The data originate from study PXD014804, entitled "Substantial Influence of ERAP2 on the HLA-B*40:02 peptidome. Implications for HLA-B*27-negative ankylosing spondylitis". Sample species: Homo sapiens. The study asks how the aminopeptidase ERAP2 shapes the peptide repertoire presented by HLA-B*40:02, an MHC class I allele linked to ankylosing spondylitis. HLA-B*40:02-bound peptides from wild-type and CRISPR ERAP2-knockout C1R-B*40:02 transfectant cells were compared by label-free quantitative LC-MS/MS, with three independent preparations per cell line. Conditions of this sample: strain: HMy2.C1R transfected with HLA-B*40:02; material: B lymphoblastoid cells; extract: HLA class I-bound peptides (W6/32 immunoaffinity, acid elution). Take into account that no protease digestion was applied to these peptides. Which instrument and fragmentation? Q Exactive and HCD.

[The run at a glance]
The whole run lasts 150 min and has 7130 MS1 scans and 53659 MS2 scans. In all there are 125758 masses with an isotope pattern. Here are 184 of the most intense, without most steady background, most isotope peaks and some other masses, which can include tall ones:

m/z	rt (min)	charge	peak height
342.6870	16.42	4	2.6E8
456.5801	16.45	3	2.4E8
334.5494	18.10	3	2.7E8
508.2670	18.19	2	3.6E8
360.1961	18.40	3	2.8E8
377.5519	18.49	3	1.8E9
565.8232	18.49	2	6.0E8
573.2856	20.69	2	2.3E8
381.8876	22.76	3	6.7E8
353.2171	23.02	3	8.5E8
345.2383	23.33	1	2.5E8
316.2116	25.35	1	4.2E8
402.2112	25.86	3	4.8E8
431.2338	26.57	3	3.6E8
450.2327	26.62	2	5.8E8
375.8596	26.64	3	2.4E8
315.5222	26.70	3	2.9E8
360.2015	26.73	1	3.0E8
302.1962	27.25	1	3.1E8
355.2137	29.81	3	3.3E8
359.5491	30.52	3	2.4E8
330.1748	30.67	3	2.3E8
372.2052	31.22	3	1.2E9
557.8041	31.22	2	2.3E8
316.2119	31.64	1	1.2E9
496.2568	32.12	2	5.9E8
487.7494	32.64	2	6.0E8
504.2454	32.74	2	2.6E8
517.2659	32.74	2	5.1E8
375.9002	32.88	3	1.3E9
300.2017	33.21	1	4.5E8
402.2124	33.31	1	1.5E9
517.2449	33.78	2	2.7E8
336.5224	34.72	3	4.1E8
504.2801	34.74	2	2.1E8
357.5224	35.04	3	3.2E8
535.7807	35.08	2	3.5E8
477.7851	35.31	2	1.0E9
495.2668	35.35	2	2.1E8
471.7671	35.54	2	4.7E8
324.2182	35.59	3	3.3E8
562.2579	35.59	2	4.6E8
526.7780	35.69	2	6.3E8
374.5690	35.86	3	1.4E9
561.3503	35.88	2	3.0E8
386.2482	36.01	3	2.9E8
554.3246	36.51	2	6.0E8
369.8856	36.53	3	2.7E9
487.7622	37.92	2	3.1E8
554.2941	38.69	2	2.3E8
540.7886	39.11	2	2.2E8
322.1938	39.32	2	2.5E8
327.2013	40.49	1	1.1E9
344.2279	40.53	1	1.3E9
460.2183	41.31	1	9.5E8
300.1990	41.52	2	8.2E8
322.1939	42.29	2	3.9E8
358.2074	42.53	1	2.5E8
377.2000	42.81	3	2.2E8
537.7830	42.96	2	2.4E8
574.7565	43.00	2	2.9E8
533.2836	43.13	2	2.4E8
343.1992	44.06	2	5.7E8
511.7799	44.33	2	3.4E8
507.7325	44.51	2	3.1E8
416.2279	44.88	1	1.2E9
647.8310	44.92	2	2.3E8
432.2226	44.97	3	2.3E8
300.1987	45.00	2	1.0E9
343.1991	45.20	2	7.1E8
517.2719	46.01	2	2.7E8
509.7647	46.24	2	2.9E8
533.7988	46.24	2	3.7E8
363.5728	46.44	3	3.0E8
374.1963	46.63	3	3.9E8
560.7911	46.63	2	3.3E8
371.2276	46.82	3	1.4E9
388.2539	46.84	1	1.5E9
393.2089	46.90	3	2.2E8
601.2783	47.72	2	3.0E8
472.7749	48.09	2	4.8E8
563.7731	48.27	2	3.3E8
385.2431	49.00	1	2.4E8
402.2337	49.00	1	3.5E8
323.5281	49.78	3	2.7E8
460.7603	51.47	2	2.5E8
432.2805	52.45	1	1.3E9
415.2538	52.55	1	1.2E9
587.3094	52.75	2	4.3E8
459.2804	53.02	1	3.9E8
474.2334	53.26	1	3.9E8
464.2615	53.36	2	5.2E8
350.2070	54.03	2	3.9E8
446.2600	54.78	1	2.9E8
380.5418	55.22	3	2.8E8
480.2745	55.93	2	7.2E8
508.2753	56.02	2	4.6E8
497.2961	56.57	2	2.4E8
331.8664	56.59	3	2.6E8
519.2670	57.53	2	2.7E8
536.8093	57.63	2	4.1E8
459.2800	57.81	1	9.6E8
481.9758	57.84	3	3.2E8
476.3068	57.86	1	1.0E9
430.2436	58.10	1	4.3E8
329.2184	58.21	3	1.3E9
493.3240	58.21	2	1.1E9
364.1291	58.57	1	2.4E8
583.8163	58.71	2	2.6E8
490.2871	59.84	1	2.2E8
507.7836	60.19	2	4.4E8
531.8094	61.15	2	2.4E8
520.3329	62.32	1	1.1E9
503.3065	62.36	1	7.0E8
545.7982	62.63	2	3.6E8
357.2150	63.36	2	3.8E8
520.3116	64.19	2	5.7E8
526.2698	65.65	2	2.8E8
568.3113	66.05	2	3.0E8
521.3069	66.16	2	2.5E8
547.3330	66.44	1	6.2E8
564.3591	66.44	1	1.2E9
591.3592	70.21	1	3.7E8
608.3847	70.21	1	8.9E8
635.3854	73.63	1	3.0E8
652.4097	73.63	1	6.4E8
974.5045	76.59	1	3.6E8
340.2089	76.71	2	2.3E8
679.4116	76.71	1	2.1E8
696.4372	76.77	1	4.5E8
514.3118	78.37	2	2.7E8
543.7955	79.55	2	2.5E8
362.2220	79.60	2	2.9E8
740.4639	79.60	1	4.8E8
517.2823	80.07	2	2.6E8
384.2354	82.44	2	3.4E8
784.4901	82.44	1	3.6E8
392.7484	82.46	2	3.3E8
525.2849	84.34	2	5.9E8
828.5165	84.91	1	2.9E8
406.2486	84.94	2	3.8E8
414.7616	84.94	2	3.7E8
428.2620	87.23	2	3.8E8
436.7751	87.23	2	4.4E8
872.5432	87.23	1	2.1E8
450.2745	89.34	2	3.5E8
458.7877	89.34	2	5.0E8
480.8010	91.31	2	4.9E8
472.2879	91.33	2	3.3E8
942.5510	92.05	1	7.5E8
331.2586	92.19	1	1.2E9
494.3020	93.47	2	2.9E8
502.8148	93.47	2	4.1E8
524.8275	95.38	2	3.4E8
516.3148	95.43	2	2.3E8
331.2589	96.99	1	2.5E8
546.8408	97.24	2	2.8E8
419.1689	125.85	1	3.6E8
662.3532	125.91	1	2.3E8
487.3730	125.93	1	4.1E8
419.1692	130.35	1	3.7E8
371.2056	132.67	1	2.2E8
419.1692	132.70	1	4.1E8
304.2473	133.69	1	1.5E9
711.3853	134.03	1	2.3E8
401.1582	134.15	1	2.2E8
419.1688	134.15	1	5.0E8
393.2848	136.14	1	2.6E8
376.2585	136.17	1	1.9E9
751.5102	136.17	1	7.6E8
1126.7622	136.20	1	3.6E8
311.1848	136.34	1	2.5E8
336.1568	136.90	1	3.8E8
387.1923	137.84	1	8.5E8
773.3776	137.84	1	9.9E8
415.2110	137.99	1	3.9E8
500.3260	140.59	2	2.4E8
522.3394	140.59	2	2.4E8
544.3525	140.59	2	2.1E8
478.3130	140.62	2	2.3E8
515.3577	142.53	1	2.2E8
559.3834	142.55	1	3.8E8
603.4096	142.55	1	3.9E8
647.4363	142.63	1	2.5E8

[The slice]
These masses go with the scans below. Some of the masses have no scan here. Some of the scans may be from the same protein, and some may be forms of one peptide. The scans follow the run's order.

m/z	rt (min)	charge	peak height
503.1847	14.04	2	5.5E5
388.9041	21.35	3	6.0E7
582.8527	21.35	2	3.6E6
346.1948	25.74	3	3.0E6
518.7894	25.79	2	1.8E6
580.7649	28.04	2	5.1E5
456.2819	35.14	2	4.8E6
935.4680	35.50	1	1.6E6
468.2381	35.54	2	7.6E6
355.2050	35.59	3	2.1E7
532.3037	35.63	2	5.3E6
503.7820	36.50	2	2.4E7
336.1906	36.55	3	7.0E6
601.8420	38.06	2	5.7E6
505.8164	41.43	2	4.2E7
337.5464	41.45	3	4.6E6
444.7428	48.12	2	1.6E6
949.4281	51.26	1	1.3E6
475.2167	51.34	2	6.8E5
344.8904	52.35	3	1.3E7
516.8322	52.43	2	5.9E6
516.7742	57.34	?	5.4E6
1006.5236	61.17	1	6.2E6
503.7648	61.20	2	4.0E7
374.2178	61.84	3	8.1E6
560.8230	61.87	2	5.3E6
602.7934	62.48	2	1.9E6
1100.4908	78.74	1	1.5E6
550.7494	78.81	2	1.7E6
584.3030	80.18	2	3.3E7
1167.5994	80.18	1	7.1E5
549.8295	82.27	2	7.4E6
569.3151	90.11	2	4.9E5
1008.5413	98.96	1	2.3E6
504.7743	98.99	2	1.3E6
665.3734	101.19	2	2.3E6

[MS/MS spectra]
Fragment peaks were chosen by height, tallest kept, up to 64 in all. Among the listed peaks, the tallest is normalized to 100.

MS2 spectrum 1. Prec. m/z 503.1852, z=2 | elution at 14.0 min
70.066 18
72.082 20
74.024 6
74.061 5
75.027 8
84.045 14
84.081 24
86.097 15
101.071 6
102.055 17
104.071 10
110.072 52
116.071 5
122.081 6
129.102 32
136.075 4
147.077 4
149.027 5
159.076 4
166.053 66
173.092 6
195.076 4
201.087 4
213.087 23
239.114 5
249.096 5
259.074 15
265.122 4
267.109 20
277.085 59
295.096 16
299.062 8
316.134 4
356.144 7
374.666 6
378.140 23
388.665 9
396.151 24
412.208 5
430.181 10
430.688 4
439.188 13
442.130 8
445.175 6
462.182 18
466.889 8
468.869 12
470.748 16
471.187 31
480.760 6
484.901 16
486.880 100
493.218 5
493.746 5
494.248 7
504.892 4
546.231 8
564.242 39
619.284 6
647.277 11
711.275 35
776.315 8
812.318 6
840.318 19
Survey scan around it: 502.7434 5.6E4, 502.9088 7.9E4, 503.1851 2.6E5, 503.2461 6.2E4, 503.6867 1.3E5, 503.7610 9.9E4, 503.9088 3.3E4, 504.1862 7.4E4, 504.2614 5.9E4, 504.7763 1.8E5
Interpretation: unassigned

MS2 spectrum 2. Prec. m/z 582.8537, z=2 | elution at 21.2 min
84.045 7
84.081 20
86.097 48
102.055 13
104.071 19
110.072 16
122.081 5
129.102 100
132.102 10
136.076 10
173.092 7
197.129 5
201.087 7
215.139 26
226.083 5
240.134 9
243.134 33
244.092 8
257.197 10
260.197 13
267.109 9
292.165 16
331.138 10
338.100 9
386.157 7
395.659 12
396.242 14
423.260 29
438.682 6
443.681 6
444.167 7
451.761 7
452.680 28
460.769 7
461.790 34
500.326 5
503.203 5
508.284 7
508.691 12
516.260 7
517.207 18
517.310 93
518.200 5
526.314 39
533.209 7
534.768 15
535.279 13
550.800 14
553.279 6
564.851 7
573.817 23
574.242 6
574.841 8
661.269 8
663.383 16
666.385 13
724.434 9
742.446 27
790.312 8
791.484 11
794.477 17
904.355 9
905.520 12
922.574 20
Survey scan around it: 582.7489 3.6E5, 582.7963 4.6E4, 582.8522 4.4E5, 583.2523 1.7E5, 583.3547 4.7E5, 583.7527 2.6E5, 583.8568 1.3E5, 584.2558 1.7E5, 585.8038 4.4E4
Interpretation: LEKKKDYKL (confidence 99%)
Assignments: {"84.05": "E-H2O immonium", "84.08": "K-NH3 immonium", "86.10": "L/I immonium", "102.06": "E immonium", "132.10": "y1", "136.08": "Y immonium", "215.14": "a2", "243.13": "b2", "257.20": "KK internal", "260.20": "y2", "292.17": "YK internal", "423.26": "y3", "461.79": "y7^2+", "517.31": "b8^2+", "526.31": "y8^2+", "666.39": "y5", "724.43": "b6-H2O", "742.45": "b6", "794.48": "y6", "922.57": "y7"}

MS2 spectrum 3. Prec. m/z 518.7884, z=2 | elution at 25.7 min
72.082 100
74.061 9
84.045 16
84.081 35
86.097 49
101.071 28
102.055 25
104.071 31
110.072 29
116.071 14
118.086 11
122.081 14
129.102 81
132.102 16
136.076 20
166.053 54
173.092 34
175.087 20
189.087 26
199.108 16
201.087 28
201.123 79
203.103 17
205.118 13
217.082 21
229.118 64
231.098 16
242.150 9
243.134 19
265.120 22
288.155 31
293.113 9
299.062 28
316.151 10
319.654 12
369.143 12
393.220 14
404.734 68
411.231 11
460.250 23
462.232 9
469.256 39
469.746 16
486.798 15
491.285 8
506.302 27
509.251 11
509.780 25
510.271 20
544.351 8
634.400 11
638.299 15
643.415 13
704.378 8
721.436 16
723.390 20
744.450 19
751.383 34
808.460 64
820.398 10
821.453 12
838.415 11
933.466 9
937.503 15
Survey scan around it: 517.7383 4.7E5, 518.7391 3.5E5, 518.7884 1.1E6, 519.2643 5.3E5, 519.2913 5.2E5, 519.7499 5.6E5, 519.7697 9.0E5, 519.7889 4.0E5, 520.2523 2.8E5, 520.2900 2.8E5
Interpretation: VESSKLKVM(+15.99) (confidence 99%)
Assignments: {"72.08": "V immonium", "84.05": "E-H2O immonium", "84.08": "K-NH3 immonium", "86.10": "L/I immonium", "102.06": "E immonium", "166.05": "y1", "189.09": "ES-CO internal", "201.12": "a2", "217.08": "ES internal", "229.12": "b2", "265.12": "y2", "288.16": "a3", "316.15": "b3", "393.22": "y3", "404.73": "y7^2+", "460.25": "y8-H2O^2+", "469.26": "y8^2+", "506.30": "y4", "509.78": "parent-H2O^2+", "510.27": "parent-NH3^2+", "634.40": "y5", "808.46": "y7", "937.50": "y8"}

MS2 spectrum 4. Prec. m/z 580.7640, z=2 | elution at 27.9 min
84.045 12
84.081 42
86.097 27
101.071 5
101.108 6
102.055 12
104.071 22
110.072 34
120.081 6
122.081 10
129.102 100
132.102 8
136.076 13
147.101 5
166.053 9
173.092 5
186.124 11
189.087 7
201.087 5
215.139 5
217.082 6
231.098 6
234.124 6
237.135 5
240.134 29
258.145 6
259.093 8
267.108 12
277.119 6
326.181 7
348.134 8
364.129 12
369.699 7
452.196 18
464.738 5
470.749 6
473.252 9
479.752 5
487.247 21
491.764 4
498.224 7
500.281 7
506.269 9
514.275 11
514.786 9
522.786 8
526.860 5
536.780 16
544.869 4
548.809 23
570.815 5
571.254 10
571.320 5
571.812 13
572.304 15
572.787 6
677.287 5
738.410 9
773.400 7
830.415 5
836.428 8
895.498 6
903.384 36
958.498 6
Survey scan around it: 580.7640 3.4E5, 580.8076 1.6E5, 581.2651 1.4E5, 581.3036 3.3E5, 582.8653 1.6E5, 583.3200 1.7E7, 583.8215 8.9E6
Interpretation: KEPEGTSHEF (confidence 90%)
Assignments: {"84.05": "E-H2O immonium", "84.08": "K-NH3 immonium", "101.11": "a1", "102.06": "E immonium", "110.07": "H immonium", "120.08": "F immonium", "240.13": "b2-H2O", "258.15": "b2", "277.12": "y2-H2O", "452.20": "y8^2+", "498.22": "b9^2+", "677.29": "y6", "903.38": "y8"}

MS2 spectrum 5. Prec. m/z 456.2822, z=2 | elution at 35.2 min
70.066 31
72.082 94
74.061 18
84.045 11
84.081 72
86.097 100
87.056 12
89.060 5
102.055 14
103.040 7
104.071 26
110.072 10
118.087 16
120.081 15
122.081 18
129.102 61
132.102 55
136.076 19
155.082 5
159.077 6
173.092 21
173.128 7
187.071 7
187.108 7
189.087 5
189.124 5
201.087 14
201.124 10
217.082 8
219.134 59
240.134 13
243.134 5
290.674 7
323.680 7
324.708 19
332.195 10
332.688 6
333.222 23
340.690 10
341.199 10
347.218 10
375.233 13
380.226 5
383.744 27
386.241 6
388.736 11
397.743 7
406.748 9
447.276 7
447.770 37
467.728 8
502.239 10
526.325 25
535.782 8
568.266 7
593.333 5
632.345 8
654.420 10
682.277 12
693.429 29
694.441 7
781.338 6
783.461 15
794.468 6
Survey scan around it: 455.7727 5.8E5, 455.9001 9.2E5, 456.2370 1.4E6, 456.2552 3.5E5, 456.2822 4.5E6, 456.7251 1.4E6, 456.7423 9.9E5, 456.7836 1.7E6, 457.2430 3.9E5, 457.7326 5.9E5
Interpretation: KEKPPITV (confidence 99%)
Assignments: {"70.07": "P immonium", "72.08": "V immonium", "74.06": "T immonium", "84.05": "E-H2O immonium", "84.08": "K-NH3 immonium", "86.10": "L/I immonium", "102.06": "E immonium", "118.09": "y1", "201.12": "y2-H2O", "219.13": "y2", "240.13": "b2-H2O", "290.67": "b5^2+", "347.22": "b6^2+", "386.24": "b3", "388.74": "b7-H2O^2+", "397.74": "b7^2+", "447.28": "parent-H2O^2+", "447.77": "parent-NH3^2+", "526.33": "y5", "654.42": "y6", "693.43": "b6", "783.46": "y7"}

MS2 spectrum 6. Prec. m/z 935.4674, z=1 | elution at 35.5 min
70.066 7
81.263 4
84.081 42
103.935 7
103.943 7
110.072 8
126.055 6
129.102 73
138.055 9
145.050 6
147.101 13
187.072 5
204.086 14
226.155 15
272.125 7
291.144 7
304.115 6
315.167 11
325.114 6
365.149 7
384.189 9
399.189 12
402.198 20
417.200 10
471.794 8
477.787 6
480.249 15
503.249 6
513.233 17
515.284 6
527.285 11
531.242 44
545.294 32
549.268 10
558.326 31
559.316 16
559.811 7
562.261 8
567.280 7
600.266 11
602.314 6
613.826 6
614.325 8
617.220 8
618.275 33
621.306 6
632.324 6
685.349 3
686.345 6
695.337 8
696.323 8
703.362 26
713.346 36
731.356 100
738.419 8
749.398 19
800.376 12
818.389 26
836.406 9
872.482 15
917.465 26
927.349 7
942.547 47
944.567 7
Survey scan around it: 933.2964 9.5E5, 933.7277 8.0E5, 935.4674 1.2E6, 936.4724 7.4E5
Interpretation: GEKSESISV (confidence 99%)
Assignments: {"84.08": "K-NH3 immonium", "187.07": "b2", "304.12": "SES internal", "315.17": "b3", "384.19": "b4-H2O", "402.20": "b4", "417.20": "SESI internal", "503.25": "a5", "513.23": "b5-H2O", "531.24": "b5", "600.27": "b6-H2O", "618.28": "b6", "621.31": "y6", "703.36": "a7", "713.35": "b7-H2O", "731.36": "b7", "749.40": "y7", "800.38": "b8-H2O", "818.39": "b8", "917.47": "parent-H2O"}

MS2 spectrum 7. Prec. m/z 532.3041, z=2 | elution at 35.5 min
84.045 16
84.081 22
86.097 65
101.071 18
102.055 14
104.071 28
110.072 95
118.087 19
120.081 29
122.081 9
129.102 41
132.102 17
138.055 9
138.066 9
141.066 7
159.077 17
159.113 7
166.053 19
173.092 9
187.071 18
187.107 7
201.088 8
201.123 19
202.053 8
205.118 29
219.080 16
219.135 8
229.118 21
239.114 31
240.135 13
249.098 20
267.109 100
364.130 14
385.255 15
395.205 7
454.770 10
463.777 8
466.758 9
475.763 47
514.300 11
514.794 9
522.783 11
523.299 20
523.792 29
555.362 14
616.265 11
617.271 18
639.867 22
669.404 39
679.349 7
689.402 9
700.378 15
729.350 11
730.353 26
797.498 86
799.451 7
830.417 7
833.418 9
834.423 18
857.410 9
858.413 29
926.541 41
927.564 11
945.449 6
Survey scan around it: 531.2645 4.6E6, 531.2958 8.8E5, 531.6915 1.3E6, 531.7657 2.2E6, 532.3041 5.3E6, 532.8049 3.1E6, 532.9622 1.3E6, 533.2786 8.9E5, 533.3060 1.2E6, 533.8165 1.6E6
Interpretation: HEKNGLPRL (confidence 99%)
Assignments: {"84.05": "E-H2O immonium", "84.08": "K-NH3 immonium", "86.10": "L/I immonium", "102.06": "E immonium", "110.07": "H immonium", "132.10": "y1", "239.11": "a2", "249.10": "b2-H2O", "267.11": "b2", "385.26": "y3", "395.21": "b3", "454.77": "y8-H2O^2+", "463.78": "y8^2+", "466.76": "b8^2+", "523.30": "parent-H2O^2+", "523.79": "parent-NH3^2+", "555.36": "y5", "669.40": "y6", "679.35": "b6", "797.50": "y7", "926.54": "y8"}

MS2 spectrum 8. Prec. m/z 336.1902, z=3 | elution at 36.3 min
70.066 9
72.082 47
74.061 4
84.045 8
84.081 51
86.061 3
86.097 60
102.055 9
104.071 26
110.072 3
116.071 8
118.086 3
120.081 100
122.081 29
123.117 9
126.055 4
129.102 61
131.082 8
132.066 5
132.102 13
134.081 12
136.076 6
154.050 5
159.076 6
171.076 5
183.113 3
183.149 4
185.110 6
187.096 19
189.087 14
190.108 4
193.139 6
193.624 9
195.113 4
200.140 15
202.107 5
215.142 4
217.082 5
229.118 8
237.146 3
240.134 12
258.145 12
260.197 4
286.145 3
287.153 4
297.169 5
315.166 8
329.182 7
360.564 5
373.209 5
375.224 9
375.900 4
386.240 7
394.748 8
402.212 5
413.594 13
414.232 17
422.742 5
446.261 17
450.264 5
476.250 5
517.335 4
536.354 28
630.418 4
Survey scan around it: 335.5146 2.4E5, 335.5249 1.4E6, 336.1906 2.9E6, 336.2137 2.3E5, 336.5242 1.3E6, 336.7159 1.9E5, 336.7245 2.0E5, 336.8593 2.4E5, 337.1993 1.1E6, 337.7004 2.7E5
Interpretation: KEGVFAKEV (confidence 99%)
Assignments: {"72.08": "V immonium", "84.05": "E-H2O immonium", "84.08": "K-NH3 immonium", "102.06": "E immonium", "118.09": "y1", "120.08": "F immonium", "229.12": "y2-H2O", "240.13": "b2-H2O", "258.15": "b2", "297.17": "y5^2+", "315.17": "b3", "329.18": "AKE internal", "375.22": "y3", "386.24": "a4", "414.23": "b4", "446.26": "y4", "476.25": "FAKE internal"}

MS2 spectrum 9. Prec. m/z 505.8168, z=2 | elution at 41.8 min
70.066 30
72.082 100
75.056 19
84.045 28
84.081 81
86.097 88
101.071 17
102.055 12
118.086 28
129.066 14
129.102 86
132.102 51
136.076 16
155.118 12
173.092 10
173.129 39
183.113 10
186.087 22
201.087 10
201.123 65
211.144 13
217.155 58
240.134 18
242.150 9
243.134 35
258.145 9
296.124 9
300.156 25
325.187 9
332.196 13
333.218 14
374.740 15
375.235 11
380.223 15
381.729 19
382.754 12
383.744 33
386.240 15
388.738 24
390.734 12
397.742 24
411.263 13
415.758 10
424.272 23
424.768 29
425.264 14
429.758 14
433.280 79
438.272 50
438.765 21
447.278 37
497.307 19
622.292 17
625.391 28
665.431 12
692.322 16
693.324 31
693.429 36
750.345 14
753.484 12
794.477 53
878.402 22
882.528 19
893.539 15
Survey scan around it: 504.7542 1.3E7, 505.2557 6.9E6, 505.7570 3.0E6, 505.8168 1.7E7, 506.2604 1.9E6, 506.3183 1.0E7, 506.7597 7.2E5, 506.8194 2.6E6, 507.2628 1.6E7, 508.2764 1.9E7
Compared with scan 5, this peptide measures about 99.07 Da heavier. The peaks in common include that scan's b3, b6, b7^2+ and y1. Moved by the same mass: scan 5's y5 to 625.39 (y6 here), y6 to 753.48 (y7 here), y7 to 882.53 (y8 here).
Interpretation: KEKPPITVV (confidence 99%)
Assignments: {"70.07": "P immonium", "72.08": "V immonium", "84.05": "E-H2O immonium", "84.08": "K-NH3 immonium", "86.10": "L/I immonium", "102.06": "E immonium", "118.09": "y1", "173.13": "TV-CO internal", "183.11": "TV-H2O internal", "201.12": "TV internal", "211.14": "PI internal", "217.16": "y2", "240.13": "b2-H2O", "242.15": "b4^2+", "258.15": "b2", "386.24": "b3", "388.74": "b7-H2O^2+", "397.74": "b7^2+", "411.26": "PITV internal", "438.27": "b8-H2O^2+", "438.77": "b8-NH3^2+", "447.28": "b8^2+", "497.31": "parent-NH3^2+", "625.39": "y6", "665.43": "a6", "693.43": "b6", "753.48": "y7", "794.48": "b7", "882.53": "y8", "893.54": "b8"}

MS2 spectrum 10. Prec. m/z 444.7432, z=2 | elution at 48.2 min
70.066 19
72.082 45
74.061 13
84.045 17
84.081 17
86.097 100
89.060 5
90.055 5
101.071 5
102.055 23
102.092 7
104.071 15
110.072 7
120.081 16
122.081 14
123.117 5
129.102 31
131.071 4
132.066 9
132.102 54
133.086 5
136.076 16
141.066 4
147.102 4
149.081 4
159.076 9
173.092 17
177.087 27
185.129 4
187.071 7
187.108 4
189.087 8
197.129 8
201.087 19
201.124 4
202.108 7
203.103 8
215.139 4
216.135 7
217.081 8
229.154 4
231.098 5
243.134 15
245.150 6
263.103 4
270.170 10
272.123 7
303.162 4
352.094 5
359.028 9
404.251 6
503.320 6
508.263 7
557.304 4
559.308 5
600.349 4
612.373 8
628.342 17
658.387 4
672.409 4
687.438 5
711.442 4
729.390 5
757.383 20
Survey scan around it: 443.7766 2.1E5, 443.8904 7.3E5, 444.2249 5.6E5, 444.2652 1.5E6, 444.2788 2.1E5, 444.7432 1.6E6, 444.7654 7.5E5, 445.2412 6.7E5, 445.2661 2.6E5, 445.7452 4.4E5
Interpretation: TERLGAEL (confidence 95%)
Assignments: {"74.06": "a1", "84.05": "E-H2O immonium", "86.10": "L/I immonium", "102.06": "E immonium", "132.10": "y1", "203.10": "a2", "231.10": "b2", "243.13": "y2-H2O", "557.30": "b5", "600.35": "a6", "628.34": "b6", "658.39": "y6", "729.39": "a7", "757.38": "b7"}

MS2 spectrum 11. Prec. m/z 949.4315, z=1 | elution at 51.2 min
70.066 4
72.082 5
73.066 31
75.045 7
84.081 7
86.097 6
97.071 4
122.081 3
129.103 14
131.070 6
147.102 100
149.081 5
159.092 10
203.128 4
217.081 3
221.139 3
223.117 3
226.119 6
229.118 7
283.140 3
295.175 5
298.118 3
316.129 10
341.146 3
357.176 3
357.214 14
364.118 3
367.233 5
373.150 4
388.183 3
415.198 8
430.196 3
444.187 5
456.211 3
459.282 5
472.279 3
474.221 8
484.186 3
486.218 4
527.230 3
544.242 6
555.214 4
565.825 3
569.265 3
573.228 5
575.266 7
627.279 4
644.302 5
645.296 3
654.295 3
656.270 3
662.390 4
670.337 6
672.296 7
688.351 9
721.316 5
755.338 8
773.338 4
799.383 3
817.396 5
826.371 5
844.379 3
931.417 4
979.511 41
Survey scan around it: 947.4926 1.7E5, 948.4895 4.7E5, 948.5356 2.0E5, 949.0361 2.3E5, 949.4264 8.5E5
Interpretation: VEWEGATAS (confidence 99%)
Assignments: {"72.08": "V immonium", "159.09": "W immonium", "229.12": "b2", "388.18": "y5-H2O", "415.20": "b3", "544.24": "b4", "644.30": "a6", "654.30": "b6-H2O", "672.30": "b6", "721.32": "y7", "755.34": "b7-H2O", "773.34": "b7", "826.37": "b8-H2O", "844.38": "b8", "931.42": "parent-H2O"}

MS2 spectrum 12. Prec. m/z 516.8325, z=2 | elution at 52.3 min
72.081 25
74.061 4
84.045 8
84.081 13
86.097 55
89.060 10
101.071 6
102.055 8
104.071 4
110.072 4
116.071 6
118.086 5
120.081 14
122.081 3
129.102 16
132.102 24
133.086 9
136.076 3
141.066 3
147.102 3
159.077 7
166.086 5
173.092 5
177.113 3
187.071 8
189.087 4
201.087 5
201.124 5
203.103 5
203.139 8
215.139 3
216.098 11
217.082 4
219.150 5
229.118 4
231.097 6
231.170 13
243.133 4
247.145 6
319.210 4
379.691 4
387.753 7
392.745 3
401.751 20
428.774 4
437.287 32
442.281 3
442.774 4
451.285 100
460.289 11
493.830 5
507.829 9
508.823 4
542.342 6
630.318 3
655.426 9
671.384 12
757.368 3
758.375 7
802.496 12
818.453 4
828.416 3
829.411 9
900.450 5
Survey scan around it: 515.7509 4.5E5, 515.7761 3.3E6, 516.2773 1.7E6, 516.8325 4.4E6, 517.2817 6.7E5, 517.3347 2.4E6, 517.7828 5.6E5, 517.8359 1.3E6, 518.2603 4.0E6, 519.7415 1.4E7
Interpretation: REKKLFVI (confidence 98%)
Assignments: {"72.08": "V immonium", "84.05": "E-H2O immonium", "84.08": "K-NH3 immonium", "86.10": "L/I immonium", "102.06": "E immonium", "120.08": "F immonium", "132.10": "y1", "219.15": "FV-CO internal", "231.17": "y2", "247.15": "FV internal", "319.21": "b5-H2O^2+", "392.75": "b6-H2O^2+", "401.75": "b6^2+", "442.28": "b7-H2O^2+", "442.77": "b7-NH3^2+", "451.29": "b7^2+", "507.83": "parent-H2O^2+", "542.34": "b4", "655.43": "b5", "802.50": "b6"}

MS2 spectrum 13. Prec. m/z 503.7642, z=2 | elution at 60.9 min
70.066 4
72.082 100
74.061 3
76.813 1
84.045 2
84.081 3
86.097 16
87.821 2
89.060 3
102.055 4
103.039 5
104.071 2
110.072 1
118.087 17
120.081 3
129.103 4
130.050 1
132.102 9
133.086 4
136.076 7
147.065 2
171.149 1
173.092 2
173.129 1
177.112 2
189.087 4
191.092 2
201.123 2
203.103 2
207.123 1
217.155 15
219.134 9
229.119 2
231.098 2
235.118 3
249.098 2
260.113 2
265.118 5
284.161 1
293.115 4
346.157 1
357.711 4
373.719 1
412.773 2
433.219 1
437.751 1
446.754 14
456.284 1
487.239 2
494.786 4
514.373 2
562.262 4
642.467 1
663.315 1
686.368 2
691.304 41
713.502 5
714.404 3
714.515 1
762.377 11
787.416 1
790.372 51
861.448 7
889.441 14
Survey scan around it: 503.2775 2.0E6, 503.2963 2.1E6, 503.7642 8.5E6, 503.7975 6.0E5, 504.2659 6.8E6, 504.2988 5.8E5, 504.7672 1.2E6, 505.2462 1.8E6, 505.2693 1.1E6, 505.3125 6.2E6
Interpretation: REFEEVVV (confidence 98%)
Assignments: {"72.08": "V immonium", "84.05": "E-H2O immonium", "102.06": "E immonium", "118.09": "y1", "120.08": "F immonium", "201.12": "EV-CO internal", "217.16": "y2", "229.12": "EV internal", "346.16": "b5^2+", "433.22": "b3", "562.26": "b4", "663.32": "a5", "691.30": "b5", "762.38": "a6", "790.37": "b6", "861.45": "a7", "889.44": "b7"}

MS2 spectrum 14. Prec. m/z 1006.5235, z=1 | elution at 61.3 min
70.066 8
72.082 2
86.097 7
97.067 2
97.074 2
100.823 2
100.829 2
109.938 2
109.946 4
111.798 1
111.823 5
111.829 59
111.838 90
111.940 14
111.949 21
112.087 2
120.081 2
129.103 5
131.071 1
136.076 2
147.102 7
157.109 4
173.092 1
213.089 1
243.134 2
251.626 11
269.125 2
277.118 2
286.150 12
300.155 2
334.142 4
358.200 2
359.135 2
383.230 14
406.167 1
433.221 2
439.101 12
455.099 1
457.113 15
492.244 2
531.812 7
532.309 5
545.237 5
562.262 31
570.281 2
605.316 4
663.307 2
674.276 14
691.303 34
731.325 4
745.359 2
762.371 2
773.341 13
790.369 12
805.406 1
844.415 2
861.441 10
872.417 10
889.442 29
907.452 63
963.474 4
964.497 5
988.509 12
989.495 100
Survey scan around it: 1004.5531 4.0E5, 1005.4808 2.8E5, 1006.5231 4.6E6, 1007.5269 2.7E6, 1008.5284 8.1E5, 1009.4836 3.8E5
Same neutral mass as scan 13, at another charge and at about the same time. Recurring here: that scan's b3, b4, b5, b6 and b7.
Interpretation: REFEEVVV (confidence 99%)
Assignments: {"72.08": "V immonium", "112.09": "R-NH3 immonium", "120.08": "F immonium", "286.15": "b2", "433.22": "b3", "545.24": "b4-NH3", "562.26": "b4", "663.31": "a5", "674.28": "b5-NH3", "691.30": "b5", "773.34": "b6-NH3", "790.37": "b6", "861.44": "a7", "872.42": "b7-NH3", "889.44": "b7", "988.51": "parent-H2O", "989.50": "parent-NH3"}

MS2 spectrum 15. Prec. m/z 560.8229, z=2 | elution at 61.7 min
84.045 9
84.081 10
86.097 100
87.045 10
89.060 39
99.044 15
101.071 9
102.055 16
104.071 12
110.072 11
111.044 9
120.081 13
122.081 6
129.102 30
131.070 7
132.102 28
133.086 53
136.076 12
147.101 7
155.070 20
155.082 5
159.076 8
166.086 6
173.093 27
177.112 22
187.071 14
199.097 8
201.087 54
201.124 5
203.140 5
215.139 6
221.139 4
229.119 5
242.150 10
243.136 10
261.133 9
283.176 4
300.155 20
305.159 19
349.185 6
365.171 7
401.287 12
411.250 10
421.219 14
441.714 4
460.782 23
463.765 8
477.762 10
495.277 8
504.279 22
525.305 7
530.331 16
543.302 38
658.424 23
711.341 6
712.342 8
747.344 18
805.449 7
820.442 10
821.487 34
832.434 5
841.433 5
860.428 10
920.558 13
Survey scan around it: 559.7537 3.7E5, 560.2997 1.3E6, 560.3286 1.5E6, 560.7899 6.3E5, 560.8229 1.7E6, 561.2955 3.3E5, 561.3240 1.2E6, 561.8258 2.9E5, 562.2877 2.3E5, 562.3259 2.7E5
Interpretation: AEVYKELRL (confidence 99%)
Assignments: {"84.05": "E-H2O immonium", "84.08": "K-NH3 immonium", "86.10": "L/I immonium", "102.06": "E immonium", "132.10": "y1", "136.08": "Y immonium", "173.09": "a2", "201.09": "b2", "300.16": "b3", "401.29": "y3", "411.25": "y6^2+", "460.78": "y7^2+", "495.28": "b8^2+", "525.31": "y8^2+", "530.33": "y4", "658.42": "y5", "821.49": "y6", "920.56": "y7"}

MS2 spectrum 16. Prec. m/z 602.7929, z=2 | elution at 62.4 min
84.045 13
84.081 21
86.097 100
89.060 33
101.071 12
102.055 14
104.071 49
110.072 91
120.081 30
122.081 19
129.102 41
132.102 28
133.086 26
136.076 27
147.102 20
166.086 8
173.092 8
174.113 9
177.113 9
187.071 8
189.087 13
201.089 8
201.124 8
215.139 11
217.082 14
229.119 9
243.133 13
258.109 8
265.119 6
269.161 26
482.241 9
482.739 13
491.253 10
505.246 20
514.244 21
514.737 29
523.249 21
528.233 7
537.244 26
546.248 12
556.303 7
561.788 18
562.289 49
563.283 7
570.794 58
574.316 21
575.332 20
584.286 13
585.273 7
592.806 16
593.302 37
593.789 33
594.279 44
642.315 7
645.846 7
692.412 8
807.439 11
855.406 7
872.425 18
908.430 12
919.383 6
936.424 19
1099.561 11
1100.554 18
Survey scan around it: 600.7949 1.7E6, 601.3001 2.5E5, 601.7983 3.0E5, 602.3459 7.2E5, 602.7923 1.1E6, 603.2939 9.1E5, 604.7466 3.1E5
Interpretation: QEIRDM(+15.99)FHL (confidence 95%)
Assignments: {"84.05": "E-H2O immonium", "86.10": "L/I immonium", "101.07": "a1", "102.06": "E immonium", "110.07": "H immonium", "120.08": "F immonium", "132.10": "y1", "258.11": "b2", "269.16": "y2", "537.24": "b8^2+", "570.79": "parent-CH4SO^2+", "593.79": "parent-H2O^2+", "594.28": "parent-NH3^2+", "642.32": "b5", "872.43": "b7-CH4SO", "908.43": "a7", "936.42": "b7"}

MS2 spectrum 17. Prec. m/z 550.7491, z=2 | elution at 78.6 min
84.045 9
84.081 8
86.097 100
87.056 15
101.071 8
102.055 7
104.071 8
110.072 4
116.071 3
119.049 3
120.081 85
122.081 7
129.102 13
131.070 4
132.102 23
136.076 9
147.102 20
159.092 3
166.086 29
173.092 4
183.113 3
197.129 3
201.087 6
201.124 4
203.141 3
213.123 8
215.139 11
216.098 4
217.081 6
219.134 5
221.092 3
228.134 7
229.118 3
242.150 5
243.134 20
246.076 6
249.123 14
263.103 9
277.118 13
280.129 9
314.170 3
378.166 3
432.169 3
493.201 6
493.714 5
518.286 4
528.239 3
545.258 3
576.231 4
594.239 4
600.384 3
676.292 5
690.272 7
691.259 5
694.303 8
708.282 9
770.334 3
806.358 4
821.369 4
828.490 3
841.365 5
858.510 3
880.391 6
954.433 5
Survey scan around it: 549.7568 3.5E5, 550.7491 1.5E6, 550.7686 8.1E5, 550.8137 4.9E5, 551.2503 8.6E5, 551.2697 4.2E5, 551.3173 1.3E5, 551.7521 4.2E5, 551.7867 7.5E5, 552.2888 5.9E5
Interpretation: FETDTNLNF (confidence 99%)
Assignments: {"84.05": "E-H2O immonium", "86.10": "L/I immonium", "87.06": "N immonium", "102.06": "E immonium", "120.08": "F immonium", "166.09": "y1", "216.10": "TN internal", "217.08": "TD internal", "228.13": "NL internal", "249.12": "a2", "263.10": "y2-NH3", "277.12": "b2", "280.13": "y2", "378.17": "b3", "576.23": "b5-H2O", "594.24": "b5", "690.27": "b6-H2O", "691.26": "b6-NH3", "708.28": "b6", "821.37": "b7"}

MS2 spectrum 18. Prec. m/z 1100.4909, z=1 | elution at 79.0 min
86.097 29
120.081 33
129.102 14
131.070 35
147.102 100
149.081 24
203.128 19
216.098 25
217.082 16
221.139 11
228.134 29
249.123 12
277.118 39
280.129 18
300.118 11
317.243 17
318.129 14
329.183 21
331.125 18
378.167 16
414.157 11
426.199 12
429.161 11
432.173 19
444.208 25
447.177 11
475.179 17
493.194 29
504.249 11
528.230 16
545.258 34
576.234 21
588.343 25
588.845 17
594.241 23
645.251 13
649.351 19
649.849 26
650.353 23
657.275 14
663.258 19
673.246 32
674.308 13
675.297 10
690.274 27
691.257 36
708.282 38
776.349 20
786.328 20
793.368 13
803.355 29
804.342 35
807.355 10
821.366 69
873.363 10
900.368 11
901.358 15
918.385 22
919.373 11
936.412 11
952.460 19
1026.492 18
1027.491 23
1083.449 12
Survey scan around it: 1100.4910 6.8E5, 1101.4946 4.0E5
Same neutral mass as scan 17, at another charge and at about the same time. Shared peaks include scan 17's b2, b3, b5, b6, b7 and y2.
Interpretation: FETDTNLNF (confidence 99%)
Assignments: {"86.10": "L/I immonium", "120.08": "F immonium", "249.12": "a2", "277.12": "b2", "280.13": "y2", "300.12": "TDT-H2O internal", "318.13": "TDT internal", "329.18": "TNL internal", "331.13": "DTN internal", "378.17": "b3", "432.17": "TDTN internal", "444.21": "DTNL internal", "475.18": "b4-H2O", "493.19": "b4", "576.23": "b5-H2O", "594.24": "b5", "690.27": "b6-H2O", "691.26": "b6-NH3", "708.28": "b6", "793.37": "a7", "803.36": "b7-H2O", "804.34": "b7-NH3", "807.36": "y7-NH3", "821.37": "b7", "918.39": "b8-NH3"}

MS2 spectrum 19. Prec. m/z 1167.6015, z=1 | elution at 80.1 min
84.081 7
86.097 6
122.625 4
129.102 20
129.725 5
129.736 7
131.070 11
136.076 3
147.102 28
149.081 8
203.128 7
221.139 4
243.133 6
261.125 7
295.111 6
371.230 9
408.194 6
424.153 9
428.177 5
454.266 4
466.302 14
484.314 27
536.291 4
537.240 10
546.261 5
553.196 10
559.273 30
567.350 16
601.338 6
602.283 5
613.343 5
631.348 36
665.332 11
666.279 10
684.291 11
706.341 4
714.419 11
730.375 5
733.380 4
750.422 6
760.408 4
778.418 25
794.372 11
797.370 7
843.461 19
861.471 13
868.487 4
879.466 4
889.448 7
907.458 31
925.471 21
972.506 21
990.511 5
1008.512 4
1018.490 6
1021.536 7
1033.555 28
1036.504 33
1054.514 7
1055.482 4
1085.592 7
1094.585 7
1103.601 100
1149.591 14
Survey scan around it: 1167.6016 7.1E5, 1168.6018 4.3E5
Interpretation: LEKLM(+15.99)FEEL (confidence 99%)
Assignments: {"84.08": "K-NH3 immonium", "86.10": "L/I immonium", "243.13": "b2", "371.23": "b3", "408.19": "LM(+15.99)F internal", "424.15": "M(+15.99)FE internal", "466.30": "b4-H2O", "484.31": "b4", "536.29": "KLM(+15.99)F internal", "537.24": "LM(+15.99)FE internal", "553.20": "M(+15.99)FEE internal", "567.35": "b5-CH4SO", "613.34": "b5-H2O", "631.35": "b5", "666.28": "y5-H2O", "684.29": "y5", "714.42": "b6-CH4SO", "733.38": "y6-CH4SO", "750.42": "a6", "760.41": "b6-H2O", "778.42": "b6", "797.37": "y6", "843.46": "b7-CH4SO", "861.47": "y7-CH4SO", "879.47": "a7", "889.45": "b7-H2O", "907.46": "b7", "925.47": "y7", "972.51": "b8-CH4SO", "990.51": "y8-CH4SO", "1008.51": "a8", "1018.49": "b8-H2O", "1036.50": "b8", "1054.51": "y8", "1103.60": "parent-CH4SO", "1149.59": "parent-H2O"}

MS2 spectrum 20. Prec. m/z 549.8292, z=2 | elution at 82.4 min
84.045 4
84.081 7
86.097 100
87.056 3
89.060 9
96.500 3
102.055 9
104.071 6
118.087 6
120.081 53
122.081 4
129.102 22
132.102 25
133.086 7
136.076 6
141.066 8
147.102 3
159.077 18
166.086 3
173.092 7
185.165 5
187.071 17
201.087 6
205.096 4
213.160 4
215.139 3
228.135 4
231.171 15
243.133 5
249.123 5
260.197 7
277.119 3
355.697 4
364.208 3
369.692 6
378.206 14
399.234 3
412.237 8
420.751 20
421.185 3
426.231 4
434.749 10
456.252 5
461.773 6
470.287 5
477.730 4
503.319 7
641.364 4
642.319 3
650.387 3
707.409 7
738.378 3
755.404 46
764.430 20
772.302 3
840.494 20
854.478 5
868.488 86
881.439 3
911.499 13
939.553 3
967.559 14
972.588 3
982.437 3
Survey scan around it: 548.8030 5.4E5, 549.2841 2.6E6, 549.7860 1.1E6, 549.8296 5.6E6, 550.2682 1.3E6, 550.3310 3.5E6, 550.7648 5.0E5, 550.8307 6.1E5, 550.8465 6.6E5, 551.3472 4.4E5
Interpretation: LERELNLVL (confidence 99%)
Assignments: {"84.05": "E-H2O immonium", "86.10": "L/I immonium", "87.06": "N immonium", "102.06": "E immonium", "132.10": "y1", "213.16": "y2-H2O", "215.14": "a2", "228.14": "LN internal", "231.17": "y2", "243.13": "b2", "369.69": "b6-NH3^2+", "378.21": "b6^2+", "399.23": "b3", "426.23": "b7-NH3^2+", "434.75": "b7^2+", "641.36": "b5", "738.38": "b6-NH3", "755.40": "b6", "840.49": "a7", "868.49": "b7", "967.56": "b8"}

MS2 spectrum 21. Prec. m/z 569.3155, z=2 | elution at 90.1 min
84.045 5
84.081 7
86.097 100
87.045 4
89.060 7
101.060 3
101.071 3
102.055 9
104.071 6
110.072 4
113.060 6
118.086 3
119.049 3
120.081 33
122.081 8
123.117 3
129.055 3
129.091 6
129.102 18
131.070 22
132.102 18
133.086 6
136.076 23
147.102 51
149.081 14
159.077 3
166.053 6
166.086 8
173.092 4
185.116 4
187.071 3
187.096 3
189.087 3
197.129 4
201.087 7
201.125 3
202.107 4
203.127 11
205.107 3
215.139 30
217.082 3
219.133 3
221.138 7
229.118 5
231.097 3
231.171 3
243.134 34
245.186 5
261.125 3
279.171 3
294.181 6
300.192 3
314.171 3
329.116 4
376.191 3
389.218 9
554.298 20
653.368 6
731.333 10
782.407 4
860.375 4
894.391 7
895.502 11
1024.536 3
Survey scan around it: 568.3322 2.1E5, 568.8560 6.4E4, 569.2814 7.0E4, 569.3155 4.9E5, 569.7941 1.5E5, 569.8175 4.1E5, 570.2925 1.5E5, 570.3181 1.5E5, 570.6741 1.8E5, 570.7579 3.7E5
Interpretation: LEIEVPYKF (confidence 95%)
Assignments: {"84.05": "E-H2O immonium", "84.08": "K-NH3 immonium", "86.10": "L/I immonium", "102.06": "E immonium", "120.08": "F immonium", "136.08": "Y immonium", "166.09": "y1", "197.13": "VP internal", "201.13": "EV-CO internal", "215.14": "a2", "229.12": "EV internal", "243.13": "b2", "261.13": "PY internal", "294.18": "y2", "389.22": "PYK internal", "554.30": "y4", "653.37": "y5", "782.41": "y6", "1024.54": "y8"}

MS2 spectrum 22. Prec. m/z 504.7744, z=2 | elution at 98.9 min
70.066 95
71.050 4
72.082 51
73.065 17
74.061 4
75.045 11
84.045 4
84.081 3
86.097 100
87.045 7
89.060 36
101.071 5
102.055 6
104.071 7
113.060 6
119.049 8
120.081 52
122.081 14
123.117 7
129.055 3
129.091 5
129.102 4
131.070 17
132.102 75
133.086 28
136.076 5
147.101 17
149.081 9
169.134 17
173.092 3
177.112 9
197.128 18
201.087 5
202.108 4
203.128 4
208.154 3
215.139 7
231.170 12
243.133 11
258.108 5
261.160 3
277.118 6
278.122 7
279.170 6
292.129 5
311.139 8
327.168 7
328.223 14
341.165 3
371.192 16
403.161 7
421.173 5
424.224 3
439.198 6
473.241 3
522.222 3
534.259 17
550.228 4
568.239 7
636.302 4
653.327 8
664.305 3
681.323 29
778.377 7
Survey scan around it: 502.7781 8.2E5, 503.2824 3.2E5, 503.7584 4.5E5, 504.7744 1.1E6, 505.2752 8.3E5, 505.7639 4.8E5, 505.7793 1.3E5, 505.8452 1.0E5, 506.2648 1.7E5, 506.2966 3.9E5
Interpretation: IEQYFPVL (confidence 99%)
Assignments: {"70.07": "P immonium", "72.08": "V immonium", "84.05": "E-H2O immonium", "86.10": "L/I immonium", "101.07": "Q immonium", "102.06": "E immonium", "120.08": "F immonium", "132.10": "y1", "136.08": "Y immonium", "169.13": "PV-CO internal", "197.13": "PV internal", "215.14": "a2", "231.17": "y2", "243.13": "b2", "258.11": "EQ internal", "292.13": "QY internal", "311.14": "YF internal", "328.22": "y3", "371.19": "b3", "403.16": "EQY-H2O internal", "421.17": "EQY internal", "439.20": "QYF internal", "534.26": "b4", "568.24": "EQYF internal", "653.33": "a5", "681.32": "b5", "778.38": "b6"}

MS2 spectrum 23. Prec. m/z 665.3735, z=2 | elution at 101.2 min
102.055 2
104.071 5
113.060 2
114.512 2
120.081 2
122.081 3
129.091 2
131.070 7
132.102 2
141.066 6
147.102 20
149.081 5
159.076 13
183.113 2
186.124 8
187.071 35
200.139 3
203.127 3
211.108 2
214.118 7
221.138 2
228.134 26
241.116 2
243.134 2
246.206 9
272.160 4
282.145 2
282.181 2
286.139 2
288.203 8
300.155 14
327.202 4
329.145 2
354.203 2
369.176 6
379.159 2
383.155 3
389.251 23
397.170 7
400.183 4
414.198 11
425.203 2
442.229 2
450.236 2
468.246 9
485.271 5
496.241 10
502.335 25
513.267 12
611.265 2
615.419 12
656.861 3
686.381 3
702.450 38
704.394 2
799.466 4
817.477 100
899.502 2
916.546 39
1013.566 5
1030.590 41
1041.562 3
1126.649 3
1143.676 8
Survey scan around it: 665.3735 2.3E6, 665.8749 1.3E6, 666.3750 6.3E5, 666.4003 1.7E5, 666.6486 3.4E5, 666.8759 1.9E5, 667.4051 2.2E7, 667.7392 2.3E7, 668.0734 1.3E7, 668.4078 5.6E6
Interpretation: GELNVDSLITRL (confidence 99%)
Assignments: {"102.06": "E immonium", "132.10": "y1", "159.08": "a2", "186.12": "NV-CO internal", "187.07": "b2", "200.14": "LN-CO internal", "214.12": "NV internal", "228.13": "LN internal", "243.13": "EL internal", "272.16": "a3", "282.15": "b3-H2O", "288.20": "y2", "300.16": "b3", "327.20": "LNV internal", "329.15": "NVD internal", "389.25": "y3", "397.17": "b4-NH3", "414.20": "b4", "442.23": "LNVD internal", "485.27": "a5", "496.24": "b5-NH3", "502.34": "y4", "513.27": "b5", "611.27": "b6-NH3", "615.42": "y5", "656.86": "parent-NH3^2+", "702.45": "y6", "799.47": "y7-H2O", "817.48": "y7", "916.55": "y8", "1013.57": "y9-NH3", "1030.59": "y9", "1126.65": "y10-NH3", "1143.68": "y10"}

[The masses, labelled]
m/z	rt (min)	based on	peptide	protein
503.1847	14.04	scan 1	unknown	-
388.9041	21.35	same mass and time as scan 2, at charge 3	LEKKKDYKL	UTP11
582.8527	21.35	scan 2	LEKKKDYKL	UTP11
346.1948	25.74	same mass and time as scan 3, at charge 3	VESSKLKVM(+15.99)	MAGEH1
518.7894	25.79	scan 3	VESSKLKVM(+15.99)	MAGEH1
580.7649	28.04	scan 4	KEPEGTSHEF	MTF2
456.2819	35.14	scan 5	KEKPPITV	PRPSAP1 (or a close relative)
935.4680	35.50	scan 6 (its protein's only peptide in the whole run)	GEKSESISV	ZKSCAN8 (rests on one peptide)
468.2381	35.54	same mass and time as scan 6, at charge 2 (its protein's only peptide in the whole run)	GEKSESISV	ZKSCAN8 (rests on one peptide)
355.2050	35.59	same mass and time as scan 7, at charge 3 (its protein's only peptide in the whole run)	HEKNGLPRL	CHST10 (rests on one peptide)
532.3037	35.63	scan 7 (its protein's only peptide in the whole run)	HEKNGLPRL	CHST10 (rests on one peptide)
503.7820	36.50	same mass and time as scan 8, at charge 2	KEGVFAKEV	FASN
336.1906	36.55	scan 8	KEGVFAKEV	FASN
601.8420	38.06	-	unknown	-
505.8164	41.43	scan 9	KEKPPITVV	PRPSAP1 (or a close relative)
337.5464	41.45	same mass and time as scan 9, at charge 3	KEKPPITVV	PRPSAP1 (or a close relative)
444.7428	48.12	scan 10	TERLGAEL	PRPSAP1
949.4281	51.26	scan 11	VEWEGATAS	MTF2
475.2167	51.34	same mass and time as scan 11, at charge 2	VEWEGATAS	MTF2
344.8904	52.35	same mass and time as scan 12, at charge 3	REKKLFVI	UTP11
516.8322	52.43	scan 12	REKKLFVI	UTP11
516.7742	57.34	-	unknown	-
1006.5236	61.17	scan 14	REFEEVVV	TERF2IP
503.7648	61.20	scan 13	REFEEVVV	TERF2IP
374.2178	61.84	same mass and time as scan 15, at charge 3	AEVYKELRL	FASN
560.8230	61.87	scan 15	AEVYKELRL	FASN
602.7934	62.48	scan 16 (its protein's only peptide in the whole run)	QEIRDM(+15.99)FHL	UCK1 (rests on one peptide)
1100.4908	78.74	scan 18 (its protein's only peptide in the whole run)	FETDTNLNF	TRAC (or a close relative) (rests on one peptide)
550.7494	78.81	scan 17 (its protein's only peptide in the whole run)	FETDTNLNF	TRAC (or a close relative) (rests on one peptide)
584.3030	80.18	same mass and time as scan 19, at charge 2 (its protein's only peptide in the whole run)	LEKLM(+15.99)FEEL	RTCB (rests on one peptide)
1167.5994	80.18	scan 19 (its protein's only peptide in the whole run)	LEKLM(+15.99)FEEL	RTCB (rests on one peptide)
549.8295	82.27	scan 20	LERELNLVL	FASN
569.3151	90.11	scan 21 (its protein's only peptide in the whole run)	LEIEVPYKF	SGPP2 (rests on one peptide)
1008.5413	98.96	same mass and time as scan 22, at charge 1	IEQYFPVL	FYTTD1
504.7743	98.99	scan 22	IEQYFPVL	FYTTD1
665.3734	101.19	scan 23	GELNVDSLITRL	PPP1CB

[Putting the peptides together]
- Scans 2 and 12: 2 peptides of Probable U3 small nucleolar RNA-associated protein 11 (UTP11, Q9Y3A2). These scans cover residues 31-39 and 208-215 of its 253 residues.
- Scans 4 and 11: 2 peptides of Metal-response element-binding transcription factor 2 (MTF2, Q9Y483). These scans cover residues 363-372 and 585-593 of its 593 residues.
- Scans 5, 9 and 10: 3 peptides of Phosphoribosyl pyrophosphate synthase-associated protein 1 (PRPSAP1, Q14558). These scans cover residues 27-34 and 236-244 of its 356 residues. 2 of the peptides could also come from a close relative.
- Scans 8, 15 and 20: 3 peptides of Fatty acid synthase (FASN, P49327). These scans cover residues 667-675, 988-996 and 2166-2174 of its 2511 residues.